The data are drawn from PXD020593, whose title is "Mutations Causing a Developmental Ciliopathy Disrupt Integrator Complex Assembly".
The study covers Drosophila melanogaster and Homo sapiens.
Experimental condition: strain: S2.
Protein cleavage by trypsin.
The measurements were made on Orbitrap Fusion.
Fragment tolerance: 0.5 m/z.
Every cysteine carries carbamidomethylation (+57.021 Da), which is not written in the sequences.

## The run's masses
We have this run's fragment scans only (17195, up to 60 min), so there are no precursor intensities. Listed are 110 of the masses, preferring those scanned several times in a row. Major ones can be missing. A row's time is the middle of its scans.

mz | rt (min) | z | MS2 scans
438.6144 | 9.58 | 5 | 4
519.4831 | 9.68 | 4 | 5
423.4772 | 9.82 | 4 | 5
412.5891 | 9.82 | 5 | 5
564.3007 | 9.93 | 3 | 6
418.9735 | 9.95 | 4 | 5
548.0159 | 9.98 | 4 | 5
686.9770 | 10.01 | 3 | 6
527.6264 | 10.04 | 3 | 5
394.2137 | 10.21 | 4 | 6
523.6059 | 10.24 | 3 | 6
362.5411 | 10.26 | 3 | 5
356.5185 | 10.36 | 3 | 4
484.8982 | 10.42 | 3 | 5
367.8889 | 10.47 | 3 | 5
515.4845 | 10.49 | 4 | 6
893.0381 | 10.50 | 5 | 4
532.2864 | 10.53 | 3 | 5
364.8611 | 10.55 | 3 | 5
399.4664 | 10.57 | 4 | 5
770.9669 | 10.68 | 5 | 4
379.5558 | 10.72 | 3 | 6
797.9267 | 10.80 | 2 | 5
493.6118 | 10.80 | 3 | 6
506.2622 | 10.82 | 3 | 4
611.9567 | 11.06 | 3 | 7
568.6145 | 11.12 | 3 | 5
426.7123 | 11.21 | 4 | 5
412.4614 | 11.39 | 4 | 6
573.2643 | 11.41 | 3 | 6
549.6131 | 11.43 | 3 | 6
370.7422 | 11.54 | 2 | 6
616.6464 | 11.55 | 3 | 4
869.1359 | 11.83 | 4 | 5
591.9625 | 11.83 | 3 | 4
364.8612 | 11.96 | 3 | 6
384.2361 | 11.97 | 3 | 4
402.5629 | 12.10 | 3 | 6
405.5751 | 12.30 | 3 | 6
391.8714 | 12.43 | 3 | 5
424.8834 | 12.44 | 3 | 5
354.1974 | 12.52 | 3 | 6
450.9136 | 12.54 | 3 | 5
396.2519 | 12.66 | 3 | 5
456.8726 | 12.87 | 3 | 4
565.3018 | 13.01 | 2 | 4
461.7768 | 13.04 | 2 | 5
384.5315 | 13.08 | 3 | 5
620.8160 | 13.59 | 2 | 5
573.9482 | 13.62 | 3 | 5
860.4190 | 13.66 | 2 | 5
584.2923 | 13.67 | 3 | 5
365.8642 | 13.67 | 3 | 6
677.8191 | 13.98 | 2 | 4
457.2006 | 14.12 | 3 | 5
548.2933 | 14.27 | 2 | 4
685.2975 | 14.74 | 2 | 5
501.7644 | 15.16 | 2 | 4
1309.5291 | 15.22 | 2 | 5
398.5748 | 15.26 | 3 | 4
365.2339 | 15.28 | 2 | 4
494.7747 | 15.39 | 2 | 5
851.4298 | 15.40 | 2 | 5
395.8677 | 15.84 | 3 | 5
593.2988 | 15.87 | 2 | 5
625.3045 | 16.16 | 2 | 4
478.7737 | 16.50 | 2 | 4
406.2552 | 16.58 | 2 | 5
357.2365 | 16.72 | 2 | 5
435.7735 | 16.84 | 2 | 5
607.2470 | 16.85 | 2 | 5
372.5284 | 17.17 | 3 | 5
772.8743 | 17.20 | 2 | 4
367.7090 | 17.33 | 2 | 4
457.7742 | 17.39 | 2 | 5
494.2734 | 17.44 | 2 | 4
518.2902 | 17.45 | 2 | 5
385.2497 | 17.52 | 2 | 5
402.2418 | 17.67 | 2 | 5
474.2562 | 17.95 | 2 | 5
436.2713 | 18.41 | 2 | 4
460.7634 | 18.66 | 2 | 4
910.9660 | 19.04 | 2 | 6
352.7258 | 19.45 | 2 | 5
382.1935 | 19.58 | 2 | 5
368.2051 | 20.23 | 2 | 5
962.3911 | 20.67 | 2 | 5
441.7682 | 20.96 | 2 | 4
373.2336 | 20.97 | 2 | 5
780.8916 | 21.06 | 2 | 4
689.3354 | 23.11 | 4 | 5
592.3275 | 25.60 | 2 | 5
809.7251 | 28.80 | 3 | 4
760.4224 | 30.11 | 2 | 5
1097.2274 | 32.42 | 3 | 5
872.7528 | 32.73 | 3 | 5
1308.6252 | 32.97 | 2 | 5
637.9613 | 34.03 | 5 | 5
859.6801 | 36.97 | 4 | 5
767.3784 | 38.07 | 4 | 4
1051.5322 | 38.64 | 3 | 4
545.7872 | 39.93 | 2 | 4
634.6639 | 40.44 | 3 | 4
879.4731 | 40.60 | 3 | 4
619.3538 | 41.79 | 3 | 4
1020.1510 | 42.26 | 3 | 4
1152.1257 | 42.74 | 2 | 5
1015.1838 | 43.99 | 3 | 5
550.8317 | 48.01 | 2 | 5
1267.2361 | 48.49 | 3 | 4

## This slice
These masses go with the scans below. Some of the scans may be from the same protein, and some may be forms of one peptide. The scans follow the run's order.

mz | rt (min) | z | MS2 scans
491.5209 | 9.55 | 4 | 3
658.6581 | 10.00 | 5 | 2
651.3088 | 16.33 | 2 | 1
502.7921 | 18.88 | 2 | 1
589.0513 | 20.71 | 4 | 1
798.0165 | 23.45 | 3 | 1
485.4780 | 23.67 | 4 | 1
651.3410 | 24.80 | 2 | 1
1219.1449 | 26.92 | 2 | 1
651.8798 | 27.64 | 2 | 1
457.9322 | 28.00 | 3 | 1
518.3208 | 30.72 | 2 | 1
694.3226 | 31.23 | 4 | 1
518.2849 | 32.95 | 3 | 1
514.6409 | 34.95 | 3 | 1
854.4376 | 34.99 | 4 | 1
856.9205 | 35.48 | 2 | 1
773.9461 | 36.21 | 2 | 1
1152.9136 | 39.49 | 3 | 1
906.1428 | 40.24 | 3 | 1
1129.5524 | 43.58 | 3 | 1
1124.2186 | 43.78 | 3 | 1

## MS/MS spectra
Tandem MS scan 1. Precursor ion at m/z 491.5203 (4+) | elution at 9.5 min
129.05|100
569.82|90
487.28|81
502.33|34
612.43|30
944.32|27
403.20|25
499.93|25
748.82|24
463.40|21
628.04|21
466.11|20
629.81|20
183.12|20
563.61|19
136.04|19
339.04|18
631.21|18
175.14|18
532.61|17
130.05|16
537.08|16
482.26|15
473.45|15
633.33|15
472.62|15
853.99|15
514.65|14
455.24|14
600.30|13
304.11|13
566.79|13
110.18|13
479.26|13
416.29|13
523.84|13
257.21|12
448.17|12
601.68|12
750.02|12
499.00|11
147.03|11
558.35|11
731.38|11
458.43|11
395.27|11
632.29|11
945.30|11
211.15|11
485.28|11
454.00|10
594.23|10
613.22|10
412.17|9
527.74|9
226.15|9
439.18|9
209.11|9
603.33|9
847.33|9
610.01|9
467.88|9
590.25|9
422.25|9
Candidate peptides: {"KKPITHADKPSEEVVER": "near certain"}
Explained peaks: 110.18: Imm-H, 129.05: b2++, 175.14: y1, 257.21: b2, 304.11: y2, 403.20: y3, 472.62: y8++, 485.28: y4-NH3, 487.28: prec-H2O++++, 502.33: y4, 537.08: y9++, 569.82: y15+++, 594.23: y10++, 612.43: y16+++, 629.81: y11++, 631.21: y5, 731.38: b13++, 748.82: y13++, 847.33: y7, 853.99: y15++, 944.32: y8, 945.30: y8 M+1

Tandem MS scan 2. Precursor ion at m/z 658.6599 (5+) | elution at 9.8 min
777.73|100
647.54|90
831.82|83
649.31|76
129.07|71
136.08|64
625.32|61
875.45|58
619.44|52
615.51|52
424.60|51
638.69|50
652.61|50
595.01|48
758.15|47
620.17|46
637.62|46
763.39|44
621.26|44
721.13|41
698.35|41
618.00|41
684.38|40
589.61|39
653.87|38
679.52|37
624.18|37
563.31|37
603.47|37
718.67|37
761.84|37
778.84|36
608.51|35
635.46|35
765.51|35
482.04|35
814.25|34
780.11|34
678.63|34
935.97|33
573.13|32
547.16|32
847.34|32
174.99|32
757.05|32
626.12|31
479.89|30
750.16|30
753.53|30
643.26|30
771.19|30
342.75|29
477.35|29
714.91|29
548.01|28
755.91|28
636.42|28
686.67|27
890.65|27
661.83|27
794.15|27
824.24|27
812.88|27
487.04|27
Candidate peptides: unknown

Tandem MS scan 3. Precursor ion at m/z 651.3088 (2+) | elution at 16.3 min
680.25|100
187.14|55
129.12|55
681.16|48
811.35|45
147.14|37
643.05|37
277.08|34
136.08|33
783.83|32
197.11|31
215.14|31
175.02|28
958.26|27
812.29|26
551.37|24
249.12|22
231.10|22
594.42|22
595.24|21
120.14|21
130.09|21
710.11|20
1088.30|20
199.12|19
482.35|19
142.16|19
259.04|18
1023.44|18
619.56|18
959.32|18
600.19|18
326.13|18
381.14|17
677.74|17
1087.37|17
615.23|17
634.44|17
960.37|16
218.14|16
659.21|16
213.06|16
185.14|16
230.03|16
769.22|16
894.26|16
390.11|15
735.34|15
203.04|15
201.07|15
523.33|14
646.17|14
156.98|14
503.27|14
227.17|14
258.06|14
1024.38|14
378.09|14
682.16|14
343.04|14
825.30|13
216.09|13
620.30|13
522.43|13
Candidate peptides: {"ITEM[Oxidation]MPTTYAK": "very likely", "ITEMM[Oxidation]PTTYAK": "long shot"}
Explained peaks (top candidate): 129.12: y1-H2O, 136.08: Imm-Y, 147.14: y1, 187.14: a2, 197.11: b2-H2O, 201.07: y2-NH3, 215.14: b2, 218.14: y2, 326.13: b3-H2O, 381.14: y3, 482.35: y4, 680.25: y6, 681.16: y6 M+1, 811.35: y7, 812.29: y7 M+1, 958.26: y8, 959.32: y8 M+1, 1087.37: y9

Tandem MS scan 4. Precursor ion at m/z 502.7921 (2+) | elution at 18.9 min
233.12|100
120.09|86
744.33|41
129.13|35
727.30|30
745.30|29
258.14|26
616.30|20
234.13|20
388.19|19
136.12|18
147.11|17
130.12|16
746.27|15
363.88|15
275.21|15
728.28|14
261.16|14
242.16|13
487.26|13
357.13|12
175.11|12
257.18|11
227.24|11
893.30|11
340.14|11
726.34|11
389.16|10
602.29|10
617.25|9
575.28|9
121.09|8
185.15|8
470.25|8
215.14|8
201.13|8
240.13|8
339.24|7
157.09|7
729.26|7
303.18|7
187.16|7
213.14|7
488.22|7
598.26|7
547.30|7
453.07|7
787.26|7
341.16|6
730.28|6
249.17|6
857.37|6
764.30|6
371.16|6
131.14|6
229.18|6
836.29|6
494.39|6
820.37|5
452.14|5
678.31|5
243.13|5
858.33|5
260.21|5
Candidate peptides: {"FIQEVLQK": "near certain"}
Explained peaks: 129.13: y1-H2O, 147.11: y1, 233.12: a2, 257.18: y2-H2O, 258.14: y2-NH3, 261.16: b2, 275.21: y2, 388.19: y3, 389.16: b3, 470.25: y4-NH3, 487.26: y4, 598.26: y5-H2O, 616.30: y5, 726.34: y6-H2O, 727.30: y6-NH3, 728.28: y6-NH3 M+1, 744.33: y6, 857.37: y7

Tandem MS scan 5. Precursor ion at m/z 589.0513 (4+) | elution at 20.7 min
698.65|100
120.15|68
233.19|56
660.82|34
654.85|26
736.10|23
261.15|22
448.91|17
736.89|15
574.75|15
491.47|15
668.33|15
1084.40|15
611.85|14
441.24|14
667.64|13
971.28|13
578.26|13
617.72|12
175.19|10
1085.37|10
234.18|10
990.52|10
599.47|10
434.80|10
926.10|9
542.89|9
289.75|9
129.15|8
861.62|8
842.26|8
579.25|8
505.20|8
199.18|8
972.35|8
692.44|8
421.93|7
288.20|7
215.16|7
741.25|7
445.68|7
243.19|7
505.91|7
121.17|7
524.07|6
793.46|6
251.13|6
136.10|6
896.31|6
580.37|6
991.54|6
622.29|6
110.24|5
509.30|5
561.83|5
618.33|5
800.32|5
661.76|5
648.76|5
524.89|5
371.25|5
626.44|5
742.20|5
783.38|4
Candidate peptides: {"FLIEEHLHHIIETYHHER": "near certain"}
Explained peaks: 110.24: Imm-H, 120.15: Imm-F, 136.10: Imm-Y, 175.19: y1, 233.19: a2, 243.19: b2-H2O, 261.15: b2, 289.75: y4++, 371.25: y5++, 421.93: y6++, 441.24: y3, 445.68: y10+++, 491.47: y11+++, 542.89: y8++, 574.75: y13+++, 578.26: y4, 599.47: y9++, 617.72: y14+++, 626.44: b10-H2O++, 660.82: y15+++, 668.33: y10++, 698.65: y16+++, 736.10: y17+++ or y11++, 741.25: y5, 742.20: y5 M+1, 842.26: y6, 861.62: y13++, 926.10: y14++, 971.28: y7, 972.35: y7 M+1, 990.52: y15++, 1084.40: y8, 1085.37: y8 M+1

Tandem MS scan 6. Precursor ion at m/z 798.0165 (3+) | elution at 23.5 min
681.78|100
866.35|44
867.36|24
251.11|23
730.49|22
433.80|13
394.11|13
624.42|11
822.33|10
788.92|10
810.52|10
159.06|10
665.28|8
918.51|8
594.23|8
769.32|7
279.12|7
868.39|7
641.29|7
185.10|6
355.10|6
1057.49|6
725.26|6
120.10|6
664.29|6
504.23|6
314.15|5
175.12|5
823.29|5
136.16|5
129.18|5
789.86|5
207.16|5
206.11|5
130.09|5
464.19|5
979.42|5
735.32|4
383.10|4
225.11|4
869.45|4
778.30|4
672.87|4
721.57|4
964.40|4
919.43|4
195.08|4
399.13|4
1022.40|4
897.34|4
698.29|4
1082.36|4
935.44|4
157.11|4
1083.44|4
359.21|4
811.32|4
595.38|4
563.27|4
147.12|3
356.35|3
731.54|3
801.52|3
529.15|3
Candidate peptides: {"MFDYTDCPDGPNLPGAHSIER": "near certain"}
Explained peaks: 120.10: Imm-F, 136.16: Imm-Y, 157.11: y1-H2O, 175.12: y1, 251.11: a2, 279.12: b2, 394.11: b3, 433.80: y8++, 504.23: y4, 624.42: y12++, 641.29: y5, 681.78: y13++, 730.49: y14++, 769.32: y7, 810.52: y15++, 866.35: y8, 867.36: y8 M+1, 918.51: y17++, 1057.49: y19++

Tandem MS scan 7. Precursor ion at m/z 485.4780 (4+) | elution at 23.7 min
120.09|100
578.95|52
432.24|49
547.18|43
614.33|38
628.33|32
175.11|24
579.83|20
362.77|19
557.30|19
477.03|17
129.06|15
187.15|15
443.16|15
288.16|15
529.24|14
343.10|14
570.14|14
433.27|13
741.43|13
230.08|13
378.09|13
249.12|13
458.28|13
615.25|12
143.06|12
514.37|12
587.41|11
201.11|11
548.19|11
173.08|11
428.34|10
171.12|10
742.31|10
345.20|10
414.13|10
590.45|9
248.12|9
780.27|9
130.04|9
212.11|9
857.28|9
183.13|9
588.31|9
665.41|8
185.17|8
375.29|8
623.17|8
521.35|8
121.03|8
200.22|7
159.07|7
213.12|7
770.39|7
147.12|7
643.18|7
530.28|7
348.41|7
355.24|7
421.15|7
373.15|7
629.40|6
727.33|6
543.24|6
Candidate peptides: {"QHEPIHMWDAFDGSLR": "near certain"}
Explained peaks: 120.09: Imm-F, 159.07: Imm-W, 175.11: y1, 248.12: b2-H2O, 249.12: b2-NH3, 288.16: y2, 375.29: y3, 378.09: b3-NH3, 414.13: y4-H2O, 432.24: y4, 433.27: y4 M+1, 521.35: b8-H2O++, 529.24: y5-H2O, 547.18: y5, 548.19: y5 M+1, 578.95: b9-H2O++, 614.33: b10-H2O++, 623.17: b10++

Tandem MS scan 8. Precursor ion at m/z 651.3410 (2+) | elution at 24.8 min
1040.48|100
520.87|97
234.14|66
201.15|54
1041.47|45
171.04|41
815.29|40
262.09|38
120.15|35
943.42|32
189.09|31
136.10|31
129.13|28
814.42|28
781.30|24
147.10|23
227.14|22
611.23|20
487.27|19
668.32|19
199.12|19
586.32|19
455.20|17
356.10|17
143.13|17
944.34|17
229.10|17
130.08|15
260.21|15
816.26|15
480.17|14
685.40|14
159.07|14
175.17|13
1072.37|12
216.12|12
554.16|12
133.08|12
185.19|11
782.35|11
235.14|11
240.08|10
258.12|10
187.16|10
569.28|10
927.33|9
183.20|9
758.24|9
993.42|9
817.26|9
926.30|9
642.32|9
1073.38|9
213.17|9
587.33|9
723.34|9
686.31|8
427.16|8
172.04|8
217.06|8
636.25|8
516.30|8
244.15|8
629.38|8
Candidate peptides: {"CTPEEVVNILK": "near certain"}
Explained peaks: 129.13: y1-H2O, 147.10: y1, 234.14: a2, 244.15: b2-H2O, 260.21: y2, 262.09: b2, 487.27: y4, 520.87: y9++, 569.28: y5-NH3, 586.32: y5, 587.33: y5 M+1, 642.32: prec-H2O++, 685.40: y6, 814.42: y7, 815.29: b7, 816.26: b7 M+1, 943.42: y8, 944.34: y8 M+1, 1040.48: y9, 1041.47: y9 M+1

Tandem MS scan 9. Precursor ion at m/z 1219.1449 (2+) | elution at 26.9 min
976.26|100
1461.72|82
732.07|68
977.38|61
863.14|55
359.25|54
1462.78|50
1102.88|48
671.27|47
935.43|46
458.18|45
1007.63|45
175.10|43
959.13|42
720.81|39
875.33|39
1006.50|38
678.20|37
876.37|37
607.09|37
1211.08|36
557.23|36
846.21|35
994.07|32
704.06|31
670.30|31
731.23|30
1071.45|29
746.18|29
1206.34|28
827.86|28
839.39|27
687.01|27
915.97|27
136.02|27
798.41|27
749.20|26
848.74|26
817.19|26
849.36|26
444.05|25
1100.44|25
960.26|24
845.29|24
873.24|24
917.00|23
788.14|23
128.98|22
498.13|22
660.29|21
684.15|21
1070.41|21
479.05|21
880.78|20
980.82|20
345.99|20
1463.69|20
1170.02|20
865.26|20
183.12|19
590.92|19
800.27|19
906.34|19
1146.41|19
Candidate peptides: {"YANEEAANLPGTTVAHQLVVAIR": "near certain"}
Explained peaks: 175.10: y1, 359.25: y3, 458.18: y4, 557.23: y5, 607.09: b5, 660.29: b6-H2O, 670.30: y6, 678.20: b6, 731.23: b7-H2O or y14++, 732.07: b7-NH3, 749.20: b7, 788.14: y15++, 798.41: y7, 845.29: b8-H2O, 846.21: b8-NH3, 863.14: b8, 915.97: y18++, 935.43: y8, 976.26: b9, 977.38: b9 M+1, 1006.50: y9, 1461.72: y14, 1462.78: y14 M+1

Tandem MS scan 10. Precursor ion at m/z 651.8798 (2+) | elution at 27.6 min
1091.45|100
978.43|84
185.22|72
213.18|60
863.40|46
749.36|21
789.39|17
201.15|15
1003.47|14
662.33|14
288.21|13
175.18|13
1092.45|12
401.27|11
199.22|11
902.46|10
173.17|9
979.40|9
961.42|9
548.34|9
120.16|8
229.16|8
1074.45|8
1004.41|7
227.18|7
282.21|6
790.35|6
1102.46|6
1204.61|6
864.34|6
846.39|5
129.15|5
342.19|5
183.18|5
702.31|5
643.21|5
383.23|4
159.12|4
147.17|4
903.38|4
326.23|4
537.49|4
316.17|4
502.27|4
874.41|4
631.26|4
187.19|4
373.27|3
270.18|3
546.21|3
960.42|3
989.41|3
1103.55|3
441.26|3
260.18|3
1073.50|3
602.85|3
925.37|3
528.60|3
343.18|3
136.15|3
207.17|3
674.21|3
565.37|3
Candidate peptides: {"LSVTLSAEEILK": "very likely"}
Explained peaks: 129.15: y1-H2O, 147.17: y1, 173.17: a2, 183.18: b2-H2O, 201.15: b2, 260.18: y2, 282.21: b3-H2O, 383.23: b4-H2O, 401.27: b4, 502.27: y4, 631.26: y5, 702.31: y6, 789.39: y7, 790.35: y7 M+1, 902.46: y8, 903.38: y8 M+1, 1003.47: y9, 1004.41: y9 M+1, 1102.46: y10, 1103.55: y10 M+1

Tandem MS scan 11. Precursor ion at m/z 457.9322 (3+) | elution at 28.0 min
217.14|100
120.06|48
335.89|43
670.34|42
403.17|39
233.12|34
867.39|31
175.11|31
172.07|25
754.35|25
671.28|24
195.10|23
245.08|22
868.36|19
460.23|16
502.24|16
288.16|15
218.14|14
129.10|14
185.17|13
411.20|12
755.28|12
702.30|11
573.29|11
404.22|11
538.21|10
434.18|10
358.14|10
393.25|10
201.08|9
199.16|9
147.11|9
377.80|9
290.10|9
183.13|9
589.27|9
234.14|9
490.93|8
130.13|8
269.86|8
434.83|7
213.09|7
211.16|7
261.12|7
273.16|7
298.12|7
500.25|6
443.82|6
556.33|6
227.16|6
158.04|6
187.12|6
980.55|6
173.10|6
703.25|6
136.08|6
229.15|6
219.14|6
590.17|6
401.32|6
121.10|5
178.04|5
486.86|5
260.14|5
Candidate peptides: {"FIMILSEHLLR": "near certain"}
Explained peaks: 120.06: Imm-F, 158.04: y1-NH3, 175.11: y1, 201.08: y3++, 233.12: a2, 261.12: b2, 269.86: y4++, 288.16: y2, 290.10: y7+++, 377.80: y6++, 401.32: y3, 434.18: y7++, 490.93: y8++, 538.21: y4, 556.33: y9++, 754.35: y6, 755.28: y6 M+1, 867.39: y7, 868.36: y7 M+1, 980.55: y8

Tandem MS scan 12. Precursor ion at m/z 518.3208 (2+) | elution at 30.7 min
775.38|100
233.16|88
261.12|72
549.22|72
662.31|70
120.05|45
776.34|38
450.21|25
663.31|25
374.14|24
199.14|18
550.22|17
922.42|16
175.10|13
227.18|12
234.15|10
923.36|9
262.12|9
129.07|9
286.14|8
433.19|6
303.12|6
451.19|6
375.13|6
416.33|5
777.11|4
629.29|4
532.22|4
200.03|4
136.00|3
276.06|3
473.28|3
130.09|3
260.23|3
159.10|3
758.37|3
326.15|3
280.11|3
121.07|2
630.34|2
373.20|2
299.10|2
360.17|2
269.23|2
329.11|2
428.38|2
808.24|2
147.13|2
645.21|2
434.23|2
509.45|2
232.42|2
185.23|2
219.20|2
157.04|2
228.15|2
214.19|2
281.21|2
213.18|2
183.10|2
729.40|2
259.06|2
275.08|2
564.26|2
Candidate peptides: {"LFLIVFQR": "near certain"}
Explained peaks: 120.05: Imm-F, 157.04: y1-H2O, 175.10: y1, 233.16: a2, 261.12: b2, 286.14: y2-NH3, 303.12: y2, 374.14: b3, 375.13: b3 M+1, 433.19: y3-NH3, 434.23: y3-NH3 M+1, 450.21: y3, 451.19: y3 M+1, 532.22: y4-NH3, 549.22: y4, 550.22: y4 M+1, 645.21: y5-NH3, 662.31: y5, 663.31: y5 M+1, 758.37: y6-NH3, 775.38: y6, 776.34: y6 M+1, 922.42: y7, 923.36: y7 M+1

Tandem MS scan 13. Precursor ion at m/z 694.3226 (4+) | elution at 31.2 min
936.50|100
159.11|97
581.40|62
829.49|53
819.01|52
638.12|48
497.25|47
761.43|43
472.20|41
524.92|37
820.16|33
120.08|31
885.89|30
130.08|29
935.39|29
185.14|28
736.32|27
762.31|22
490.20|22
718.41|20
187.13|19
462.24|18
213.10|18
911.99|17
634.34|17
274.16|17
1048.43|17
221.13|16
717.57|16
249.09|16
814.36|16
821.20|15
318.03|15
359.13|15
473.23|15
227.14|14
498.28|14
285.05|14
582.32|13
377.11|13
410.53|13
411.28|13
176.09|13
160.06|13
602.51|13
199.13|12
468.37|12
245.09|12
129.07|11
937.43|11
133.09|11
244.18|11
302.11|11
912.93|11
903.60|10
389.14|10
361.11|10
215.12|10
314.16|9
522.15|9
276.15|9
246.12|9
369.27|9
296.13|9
Candidate peptides: {"FTWSWDEWDSCLLLDGEHPRPK": "near certain"}
Explained peaks: 120.08: Imm-F, 129.07: y1-H2O, 130.08: y1-NH3, 159.11: Imm-W, 221.13: a2, 227.14: y2-NH3, 244.18: y2, 249.09: b2, 468.37: y8++, 497.25: y4, 498.28: y4 M+1, 522.15: b4, 524.92: y9++, 581.40: y10++, 634.34: y5, 638.12: y11++, 761.43: y13++, 819.01: y14++, 911.99: y15++, 935.39: y8, 1048.43: y9

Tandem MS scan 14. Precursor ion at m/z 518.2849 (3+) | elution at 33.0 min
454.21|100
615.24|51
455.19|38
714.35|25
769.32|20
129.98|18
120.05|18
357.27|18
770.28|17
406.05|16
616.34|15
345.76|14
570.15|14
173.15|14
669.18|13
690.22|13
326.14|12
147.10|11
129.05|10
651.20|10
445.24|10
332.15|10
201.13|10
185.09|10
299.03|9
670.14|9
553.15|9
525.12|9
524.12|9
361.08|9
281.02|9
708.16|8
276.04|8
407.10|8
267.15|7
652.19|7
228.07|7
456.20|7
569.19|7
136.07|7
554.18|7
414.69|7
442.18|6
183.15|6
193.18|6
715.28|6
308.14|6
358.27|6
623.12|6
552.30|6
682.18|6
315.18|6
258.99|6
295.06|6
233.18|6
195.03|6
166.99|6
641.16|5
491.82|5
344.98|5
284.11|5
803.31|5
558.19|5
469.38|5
Candidate peptides: {"CTVYTTLVGLLNAK": "near certain"}
Explained peaks: 129.05: y1-H2O, 136.07: Imm-Y, 147.10: y1, 201.13: y2-NH3, 308.14: y6++, 315.18: y3-NH3, 332.15: y3, 361.08: b3, 445.24: y4, 524.12: b4, 615.24: y6, 616.34: y6 M+1, 714.35: y7, 715.28: y7 M+1

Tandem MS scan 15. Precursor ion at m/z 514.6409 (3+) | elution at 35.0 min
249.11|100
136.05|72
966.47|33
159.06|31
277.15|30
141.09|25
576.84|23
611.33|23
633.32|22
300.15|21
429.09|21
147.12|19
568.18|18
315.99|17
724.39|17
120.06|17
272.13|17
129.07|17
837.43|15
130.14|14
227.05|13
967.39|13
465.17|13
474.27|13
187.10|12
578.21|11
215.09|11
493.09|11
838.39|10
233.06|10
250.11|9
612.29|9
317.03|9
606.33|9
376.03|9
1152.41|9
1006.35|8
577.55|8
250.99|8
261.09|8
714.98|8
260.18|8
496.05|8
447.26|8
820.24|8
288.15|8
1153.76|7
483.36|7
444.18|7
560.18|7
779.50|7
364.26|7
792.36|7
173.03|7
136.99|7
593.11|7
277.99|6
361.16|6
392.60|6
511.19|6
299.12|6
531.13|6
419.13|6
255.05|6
Candidate peptides: {"LYLWEILHLTIK": "near certain"}
Explained peaks: 129.07: y1-H2O, 136.05: Imm-Y, 147.12: y1, 159.06: Imm-W, 249.11: a2, 260.18: y2, 277.15: b2, 361.16: y3, 419.13: y7++, 474.27: y4, 576.84: y9++, 611.33: y5, 612.29: y5 M+1, 714.98: y11++, 724.39: y6, 837.43: y7, 838.39: y7 M+1, 966.47: y8, 967.39: y8 M+1

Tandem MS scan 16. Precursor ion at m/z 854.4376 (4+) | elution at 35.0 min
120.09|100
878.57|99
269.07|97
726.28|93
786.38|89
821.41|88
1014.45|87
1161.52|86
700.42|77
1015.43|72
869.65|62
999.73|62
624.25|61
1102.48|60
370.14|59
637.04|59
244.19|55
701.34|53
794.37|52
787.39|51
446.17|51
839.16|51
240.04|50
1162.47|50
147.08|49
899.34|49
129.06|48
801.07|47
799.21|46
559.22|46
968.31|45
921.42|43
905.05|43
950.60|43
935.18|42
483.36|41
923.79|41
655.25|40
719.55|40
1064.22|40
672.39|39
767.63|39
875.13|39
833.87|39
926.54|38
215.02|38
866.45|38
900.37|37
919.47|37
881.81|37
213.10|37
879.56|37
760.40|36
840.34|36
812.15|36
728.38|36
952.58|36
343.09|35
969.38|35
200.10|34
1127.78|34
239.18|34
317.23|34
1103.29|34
Candidate peptides: {"MHTLTAAIEMDKLDANLEQQFDLNLIEAVK": "near certain"}
Explained peaks: 120.09: Imm-F, 129.06: y1-H2O, 147.08: y1, 269.07: b2, 317.23: y3, 370.14: b3, 446.17: y4, 559.22: y5, 655.25: b6, 672.39: y6, 726.28: b7, 786.38: y7, 787.39: y7 M+1, 821.41: b15++, 878.57: b16++, 899.34: y8, 935.18: b17++, 968.31: b9, 969.38: b9 M+1, 999.73: b18++, 1014.45: y9, 1015.43: y9 M+1, 1127.78: b20++, 1161.52: y10, 1162.47: y10 M+1

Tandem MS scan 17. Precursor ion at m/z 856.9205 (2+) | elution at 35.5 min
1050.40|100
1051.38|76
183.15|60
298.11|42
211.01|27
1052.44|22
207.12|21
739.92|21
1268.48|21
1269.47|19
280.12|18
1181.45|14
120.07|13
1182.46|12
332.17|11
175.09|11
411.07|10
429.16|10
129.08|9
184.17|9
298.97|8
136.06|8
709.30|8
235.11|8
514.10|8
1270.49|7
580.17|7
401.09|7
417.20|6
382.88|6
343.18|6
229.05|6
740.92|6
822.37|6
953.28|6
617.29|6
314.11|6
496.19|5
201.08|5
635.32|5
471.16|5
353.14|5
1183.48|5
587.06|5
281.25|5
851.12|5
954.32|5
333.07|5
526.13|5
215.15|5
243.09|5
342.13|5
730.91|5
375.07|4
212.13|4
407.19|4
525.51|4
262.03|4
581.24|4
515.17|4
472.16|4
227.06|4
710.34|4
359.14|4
Candidate peptides: {"SFPISMPMIEYLER": "near certain"}
Explained peaks: 120.07: Imm-F, 136.06: Imm-Y, 175.09: y1, 207.12: a2, 235.11: b2, 314.11: b3-H2O, 332.17: b3, 580.17: y4, 635.32: a6, 709.30: y5, 710.34: y5 M+1, 739.92: y12++, 822.37: y6, 1050.40: y8, 1051.38: y8 M+1, 1181.45: y9, 1182.46: y9 M+1, 1268.48: y10, 1269.47: y10 M+1

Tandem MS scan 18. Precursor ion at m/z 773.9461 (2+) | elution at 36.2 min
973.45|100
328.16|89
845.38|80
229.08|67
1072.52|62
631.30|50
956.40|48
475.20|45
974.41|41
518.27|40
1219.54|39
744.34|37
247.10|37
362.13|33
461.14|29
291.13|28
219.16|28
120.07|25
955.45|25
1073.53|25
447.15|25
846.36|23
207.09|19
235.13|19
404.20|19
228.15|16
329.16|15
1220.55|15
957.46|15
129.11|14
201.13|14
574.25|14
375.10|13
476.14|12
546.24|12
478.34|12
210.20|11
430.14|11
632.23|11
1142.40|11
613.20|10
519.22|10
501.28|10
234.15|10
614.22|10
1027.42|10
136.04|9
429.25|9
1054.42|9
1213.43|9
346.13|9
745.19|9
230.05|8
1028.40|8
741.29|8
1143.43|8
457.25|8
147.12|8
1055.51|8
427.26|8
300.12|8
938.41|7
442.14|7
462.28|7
Candidate peptides: {"IDVFVQTLLNLGSK": "near certain"}
Explained peaks: 120.07: Imm-F, 129.11: y1-H2O, 147.12: y1, 201.13: a2, 229.08: b2, 234.15: y2, 291.13: y3, 300.12: a3, 328.16: b3, 404.20: y4, 447.15: a4, 457.25: b4-H2O, 475.20: b4, 476.14: b4 M+1, 478.34: y9-H2O++, 501.28: y5-NH3, 518.27: y5, 519.22: y5 M+1, 546.24: a5, 574.25: b5, 631.30: y6, 632.23: y6 M+1, 744.34: y7, 745.19: y7 M+1, 845.38: y8, 846.36: y8 M+1, 955.45: y9-H2O, 973.45: y9, 974.41: y9 M+1, 1072.52: y10, 1073.53: y10 M+1, 1219.54: y11, 1220.55: y11 M+1

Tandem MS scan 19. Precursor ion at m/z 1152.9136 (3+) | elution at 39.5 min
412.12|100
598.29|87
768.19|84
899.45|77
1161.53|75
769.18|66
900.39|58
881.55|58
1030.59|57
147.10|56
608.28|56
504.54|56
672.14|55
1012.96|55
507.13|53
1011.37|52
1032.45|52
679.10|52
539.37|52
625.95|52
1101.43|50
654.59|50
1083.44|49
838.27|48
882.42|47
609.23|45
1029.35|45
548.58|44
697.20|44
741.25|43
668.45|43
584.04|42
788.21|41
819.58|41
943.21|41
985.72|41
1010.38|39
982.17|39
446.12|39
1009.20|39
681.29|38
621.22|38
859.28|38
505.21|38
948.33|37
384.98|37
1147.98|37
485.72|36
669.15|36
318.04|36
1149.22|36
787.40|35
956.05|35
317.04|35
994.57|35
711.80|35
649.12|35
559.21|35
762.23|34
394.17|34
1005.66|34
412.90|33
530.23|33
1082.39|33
Against scan 16, the neutral mass is about 42.00 Da heavier. Shared peaks include scan 16's y1, y3, y4, y5, y6, y8 and y10. Shifted by that mass, divided by the ion's charge: scan 16's b3 to 412.12, b6 to 697.20, b7 to 768.19, b9 to 1010.38, b17++ to 956.05.
Candidate peptides: {"[Acetyl]-MHTLTAAIEMDKLDANLEQQFDLNLIEAVK": "near certain"}
Explained peaks: 147.10: y1, 317.04: y3, 412.12: b3, 446.12: y4, 559.21: y5, 672.14: y6, 697.20: b6, 768.19: b7, 899.45: y8, 956.05: b17++, 1010.38: b9, 1101.43: y19++, 1161.53: y10

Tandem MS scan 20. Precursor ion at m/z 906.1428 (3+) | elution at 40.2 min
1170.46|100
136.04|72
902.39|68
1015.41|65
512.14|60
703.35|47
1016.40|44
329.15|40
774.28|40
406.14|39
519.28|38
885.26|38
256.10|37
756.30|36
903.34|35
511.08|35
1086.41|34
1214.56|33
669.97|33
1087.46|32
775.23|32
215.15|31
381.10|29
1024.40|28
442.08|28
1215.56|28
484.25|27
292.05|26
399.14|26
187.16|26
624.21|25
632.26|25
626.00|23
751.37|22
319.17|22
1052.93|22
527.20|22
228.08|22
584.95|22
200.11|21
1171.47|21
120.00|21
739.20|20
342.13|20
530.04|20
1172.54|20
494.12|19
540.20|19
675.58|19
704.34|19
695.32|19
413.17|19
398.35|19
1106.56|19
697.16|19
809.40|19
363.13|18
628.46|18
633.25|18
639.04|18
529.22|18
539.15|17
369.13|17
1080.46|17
Candidate peptides: {"TLNLSINPDEAVAYGAAIQAAILSGDK isolated at M+1": "likely", "TLNLSINPDEAVAYGAAIQ[Deamidated]AAILSGDK": "long shot"}
Explained peaks (top candidate): 136.04: Imm-Y, 187.16: a2, 215.15: b2, 319.17: y3, 329.15: b3, 406.14: y4, 442.08: b4, 512.14: b5-NH3, 519.28: y5, 529.22: b5, 624.21: b6-H2O, 632.26: y6, 669.97: b13++, 703.35: y7, 704.34: y7 M+1, 739.20: b7-NH3, 751.37: b14++, 756.30: b7, 774.28: y8 or y16++, 902.39: y9, 903.34: y9 M+1, 1015.41: y10, 1016.40: y10 M+1, 1080.46: b10-NH3, 1086.41: y11, 1214.56: y13, 1215.56: y13 M+1

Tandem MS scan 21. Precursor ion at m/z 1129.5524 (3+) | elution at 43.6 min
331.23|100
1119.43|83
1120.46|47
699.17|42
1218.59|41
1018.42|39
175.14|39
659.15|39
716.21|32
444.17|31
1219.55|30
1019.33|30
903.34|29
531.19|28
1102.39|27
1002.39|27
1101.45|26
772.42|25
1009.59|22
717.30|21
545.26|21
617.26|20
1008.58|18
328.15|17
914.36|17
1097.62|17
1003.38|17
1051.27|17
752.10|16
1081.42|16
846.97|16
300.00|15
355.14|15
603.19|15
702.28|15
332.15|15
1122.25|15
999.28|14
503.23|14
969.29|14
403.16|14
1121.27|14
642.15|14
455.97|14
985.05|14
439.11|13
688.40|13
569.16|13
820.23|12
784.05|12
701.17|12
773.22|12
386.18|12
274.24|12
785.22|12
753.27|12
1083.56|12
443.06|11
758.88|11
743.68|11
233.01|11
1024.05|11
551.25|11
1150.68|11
Candidate peptides: {"IFQNNVSQAVSAEDQSFGM[Oxidation]VVTDMLNTLGVR": "near certain"}
Explained peaks: 175.14: y1, 233.01: a2, 274.24: y2, 331.23: y3, 444.17: y4, 503.23: b4, 545.26: y5, 617.26: b5, 659.15: y6, 699.17: b6-NH3, 716.21: b6, 772.42: y7, 773.22: y7 M+1, 903.34: y8, 914.36: b8-NH3, 1002.39: b9, 1003.38: b9 M+1, 1018.42: y9, 1019.33: y9 M+1, 1101.45: b10, 1102.39: y10-NH3, 1119.43: y10, 1120.46: y10 M+1, 1218.59: y11, 1219.55: y11 M+1

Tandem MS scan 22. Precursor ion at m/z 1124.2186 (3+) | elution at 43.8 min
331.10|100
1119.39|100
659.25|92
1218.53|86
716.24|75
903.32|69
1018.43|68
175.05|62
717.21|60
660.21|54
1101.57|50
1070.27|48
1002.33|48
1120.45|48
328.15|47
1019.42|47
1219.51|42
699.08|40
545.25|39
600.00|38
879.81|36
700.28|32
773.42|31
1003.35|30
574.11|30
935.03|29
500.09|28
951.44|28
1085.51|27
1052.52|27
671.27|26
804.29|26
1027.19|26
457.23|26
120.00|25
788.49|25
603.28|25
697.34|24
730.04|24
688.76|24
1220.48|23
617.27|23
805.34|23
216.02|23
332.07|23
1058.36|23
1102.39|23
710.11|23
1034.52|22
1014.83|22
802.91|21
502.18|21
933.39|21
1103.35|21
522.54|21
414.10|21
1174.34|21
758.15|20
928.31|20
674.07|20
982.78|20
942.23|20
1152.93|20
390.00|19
Compared with scan 21, the neutral mass is about 16.00 Da lighter. Shared peaks include that scan's y1, y3, y5, y6, y8, y9, y10 and y11.
Candidate peptides: {"IFQNNVSQAVSAEDQSFGMVVTDMLNTLGVR": "very likely"}
Explained peaks: 120.00: Imm-F, 175.05: y1, 331.10: y3, 545.25: y5, 617.27: b5, 659.25: y6, 716.24: b6, 903.32: y8, 933.39: b17++, 1002.33: b9, 1003.35: b9 M+1, 1018.43: y9, 1019.42: y9 M+1, 1101.57: b10, 1102.39: b10 M+1, 1119.39: y10, 1120.45: y10 M+1, 1218.53: y11, 1219.51: y11 M+1

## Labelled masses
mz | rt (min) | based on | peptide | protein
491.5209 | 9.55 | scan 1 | KKPITHADKPSEEVVER | Cbp80
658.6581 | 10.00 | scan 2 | unlabelled | -
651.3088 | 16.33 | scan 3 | ITEM[Oxidation]MPTTYAK (site uncertain) | Cbp80
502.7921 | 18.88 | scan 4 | FIQEVLQK | Cbp80
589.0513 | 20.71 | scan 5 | FLIEEHLHHIIETYHHER | Cbp80
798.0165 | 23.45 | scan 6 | MFDYTDCPDGPNLPGAHSIER | Cbp80
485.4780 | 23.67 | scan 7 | QHEPIHMWDAFDGSLR | WDR79
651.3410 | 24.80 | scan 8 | CTPEEVVNILK | Cbp80
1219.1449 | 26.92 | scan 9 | YANEEAANLPGTTVAHQLVVAIR | Cbp80
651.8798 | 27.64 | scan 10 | LSVTLSAEEILK | WDR79
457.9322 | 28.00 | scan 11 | FIMILSEHLLR | Cbp80
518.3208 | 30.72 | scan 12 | LFLIVFQR | Cbp80
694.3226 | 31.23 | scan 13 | FTWSWDEWDSCLLLDGEHPRPK | Cbp80
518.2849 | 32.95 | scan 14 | CTVYTTLVGLLNAK | Cbp80
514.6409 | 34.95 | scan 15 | LYLWEILHLTIK | Cbp80
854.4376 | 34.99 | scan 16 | MHTLTAAIEMDKLDANLEQQFDLNLIEAVK | Adf1
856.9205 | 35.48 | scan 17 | SFPISMPMIEYLER | AGO2
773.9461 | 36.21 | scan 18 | IDVFVQTLLNLGSK | Cbp80
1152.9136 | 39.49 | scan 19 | [Acetyl]-MHTLTAAIEMDKLDANLEQQFDLNLIEAVK | Adf1
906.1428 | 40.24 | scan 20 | TLNLSINPDEAVAYGAAIQAAILSGDK isolated at M+1 (uncertain) | Hsp68
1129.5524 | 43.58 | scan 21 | IFQNNVSQAVSAEDQSFGM[Oxidation]VVTDMLNTLGVR | Adf1
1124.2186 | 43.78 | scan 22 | IFQNNVSQAVSAEDQSFGMVVTDMLNTLGVR | Adf1

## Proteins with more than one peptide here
- Scans 1, 3, 4, 5, 6, 8, 9, 11, 12, 13, 14, 15 and 18: 13 peptides of Nuclear cap-binding protein subunit 1 (Cbp80, Q7K4N3). These scans cover residues 86-99, 294-332, 429-458, 468-478, 490-512, 515-525, 547-560, 638-649, 688-704 and 719-737 of its 800 residues.
- Scans 7 and 10: 2 peptides of Telomerase Cajal body protein 1 homolog (WDR79, Q6NL34). These scans cover residues 80-91 and 266-281 of its 543 residues.
- Scans 16, 19, 21 and 22: 2 peptides of Transcription factor Adf-1 (Adf1, P05552). These scans cover residues 1-30 and 207-237 of its 262 residues.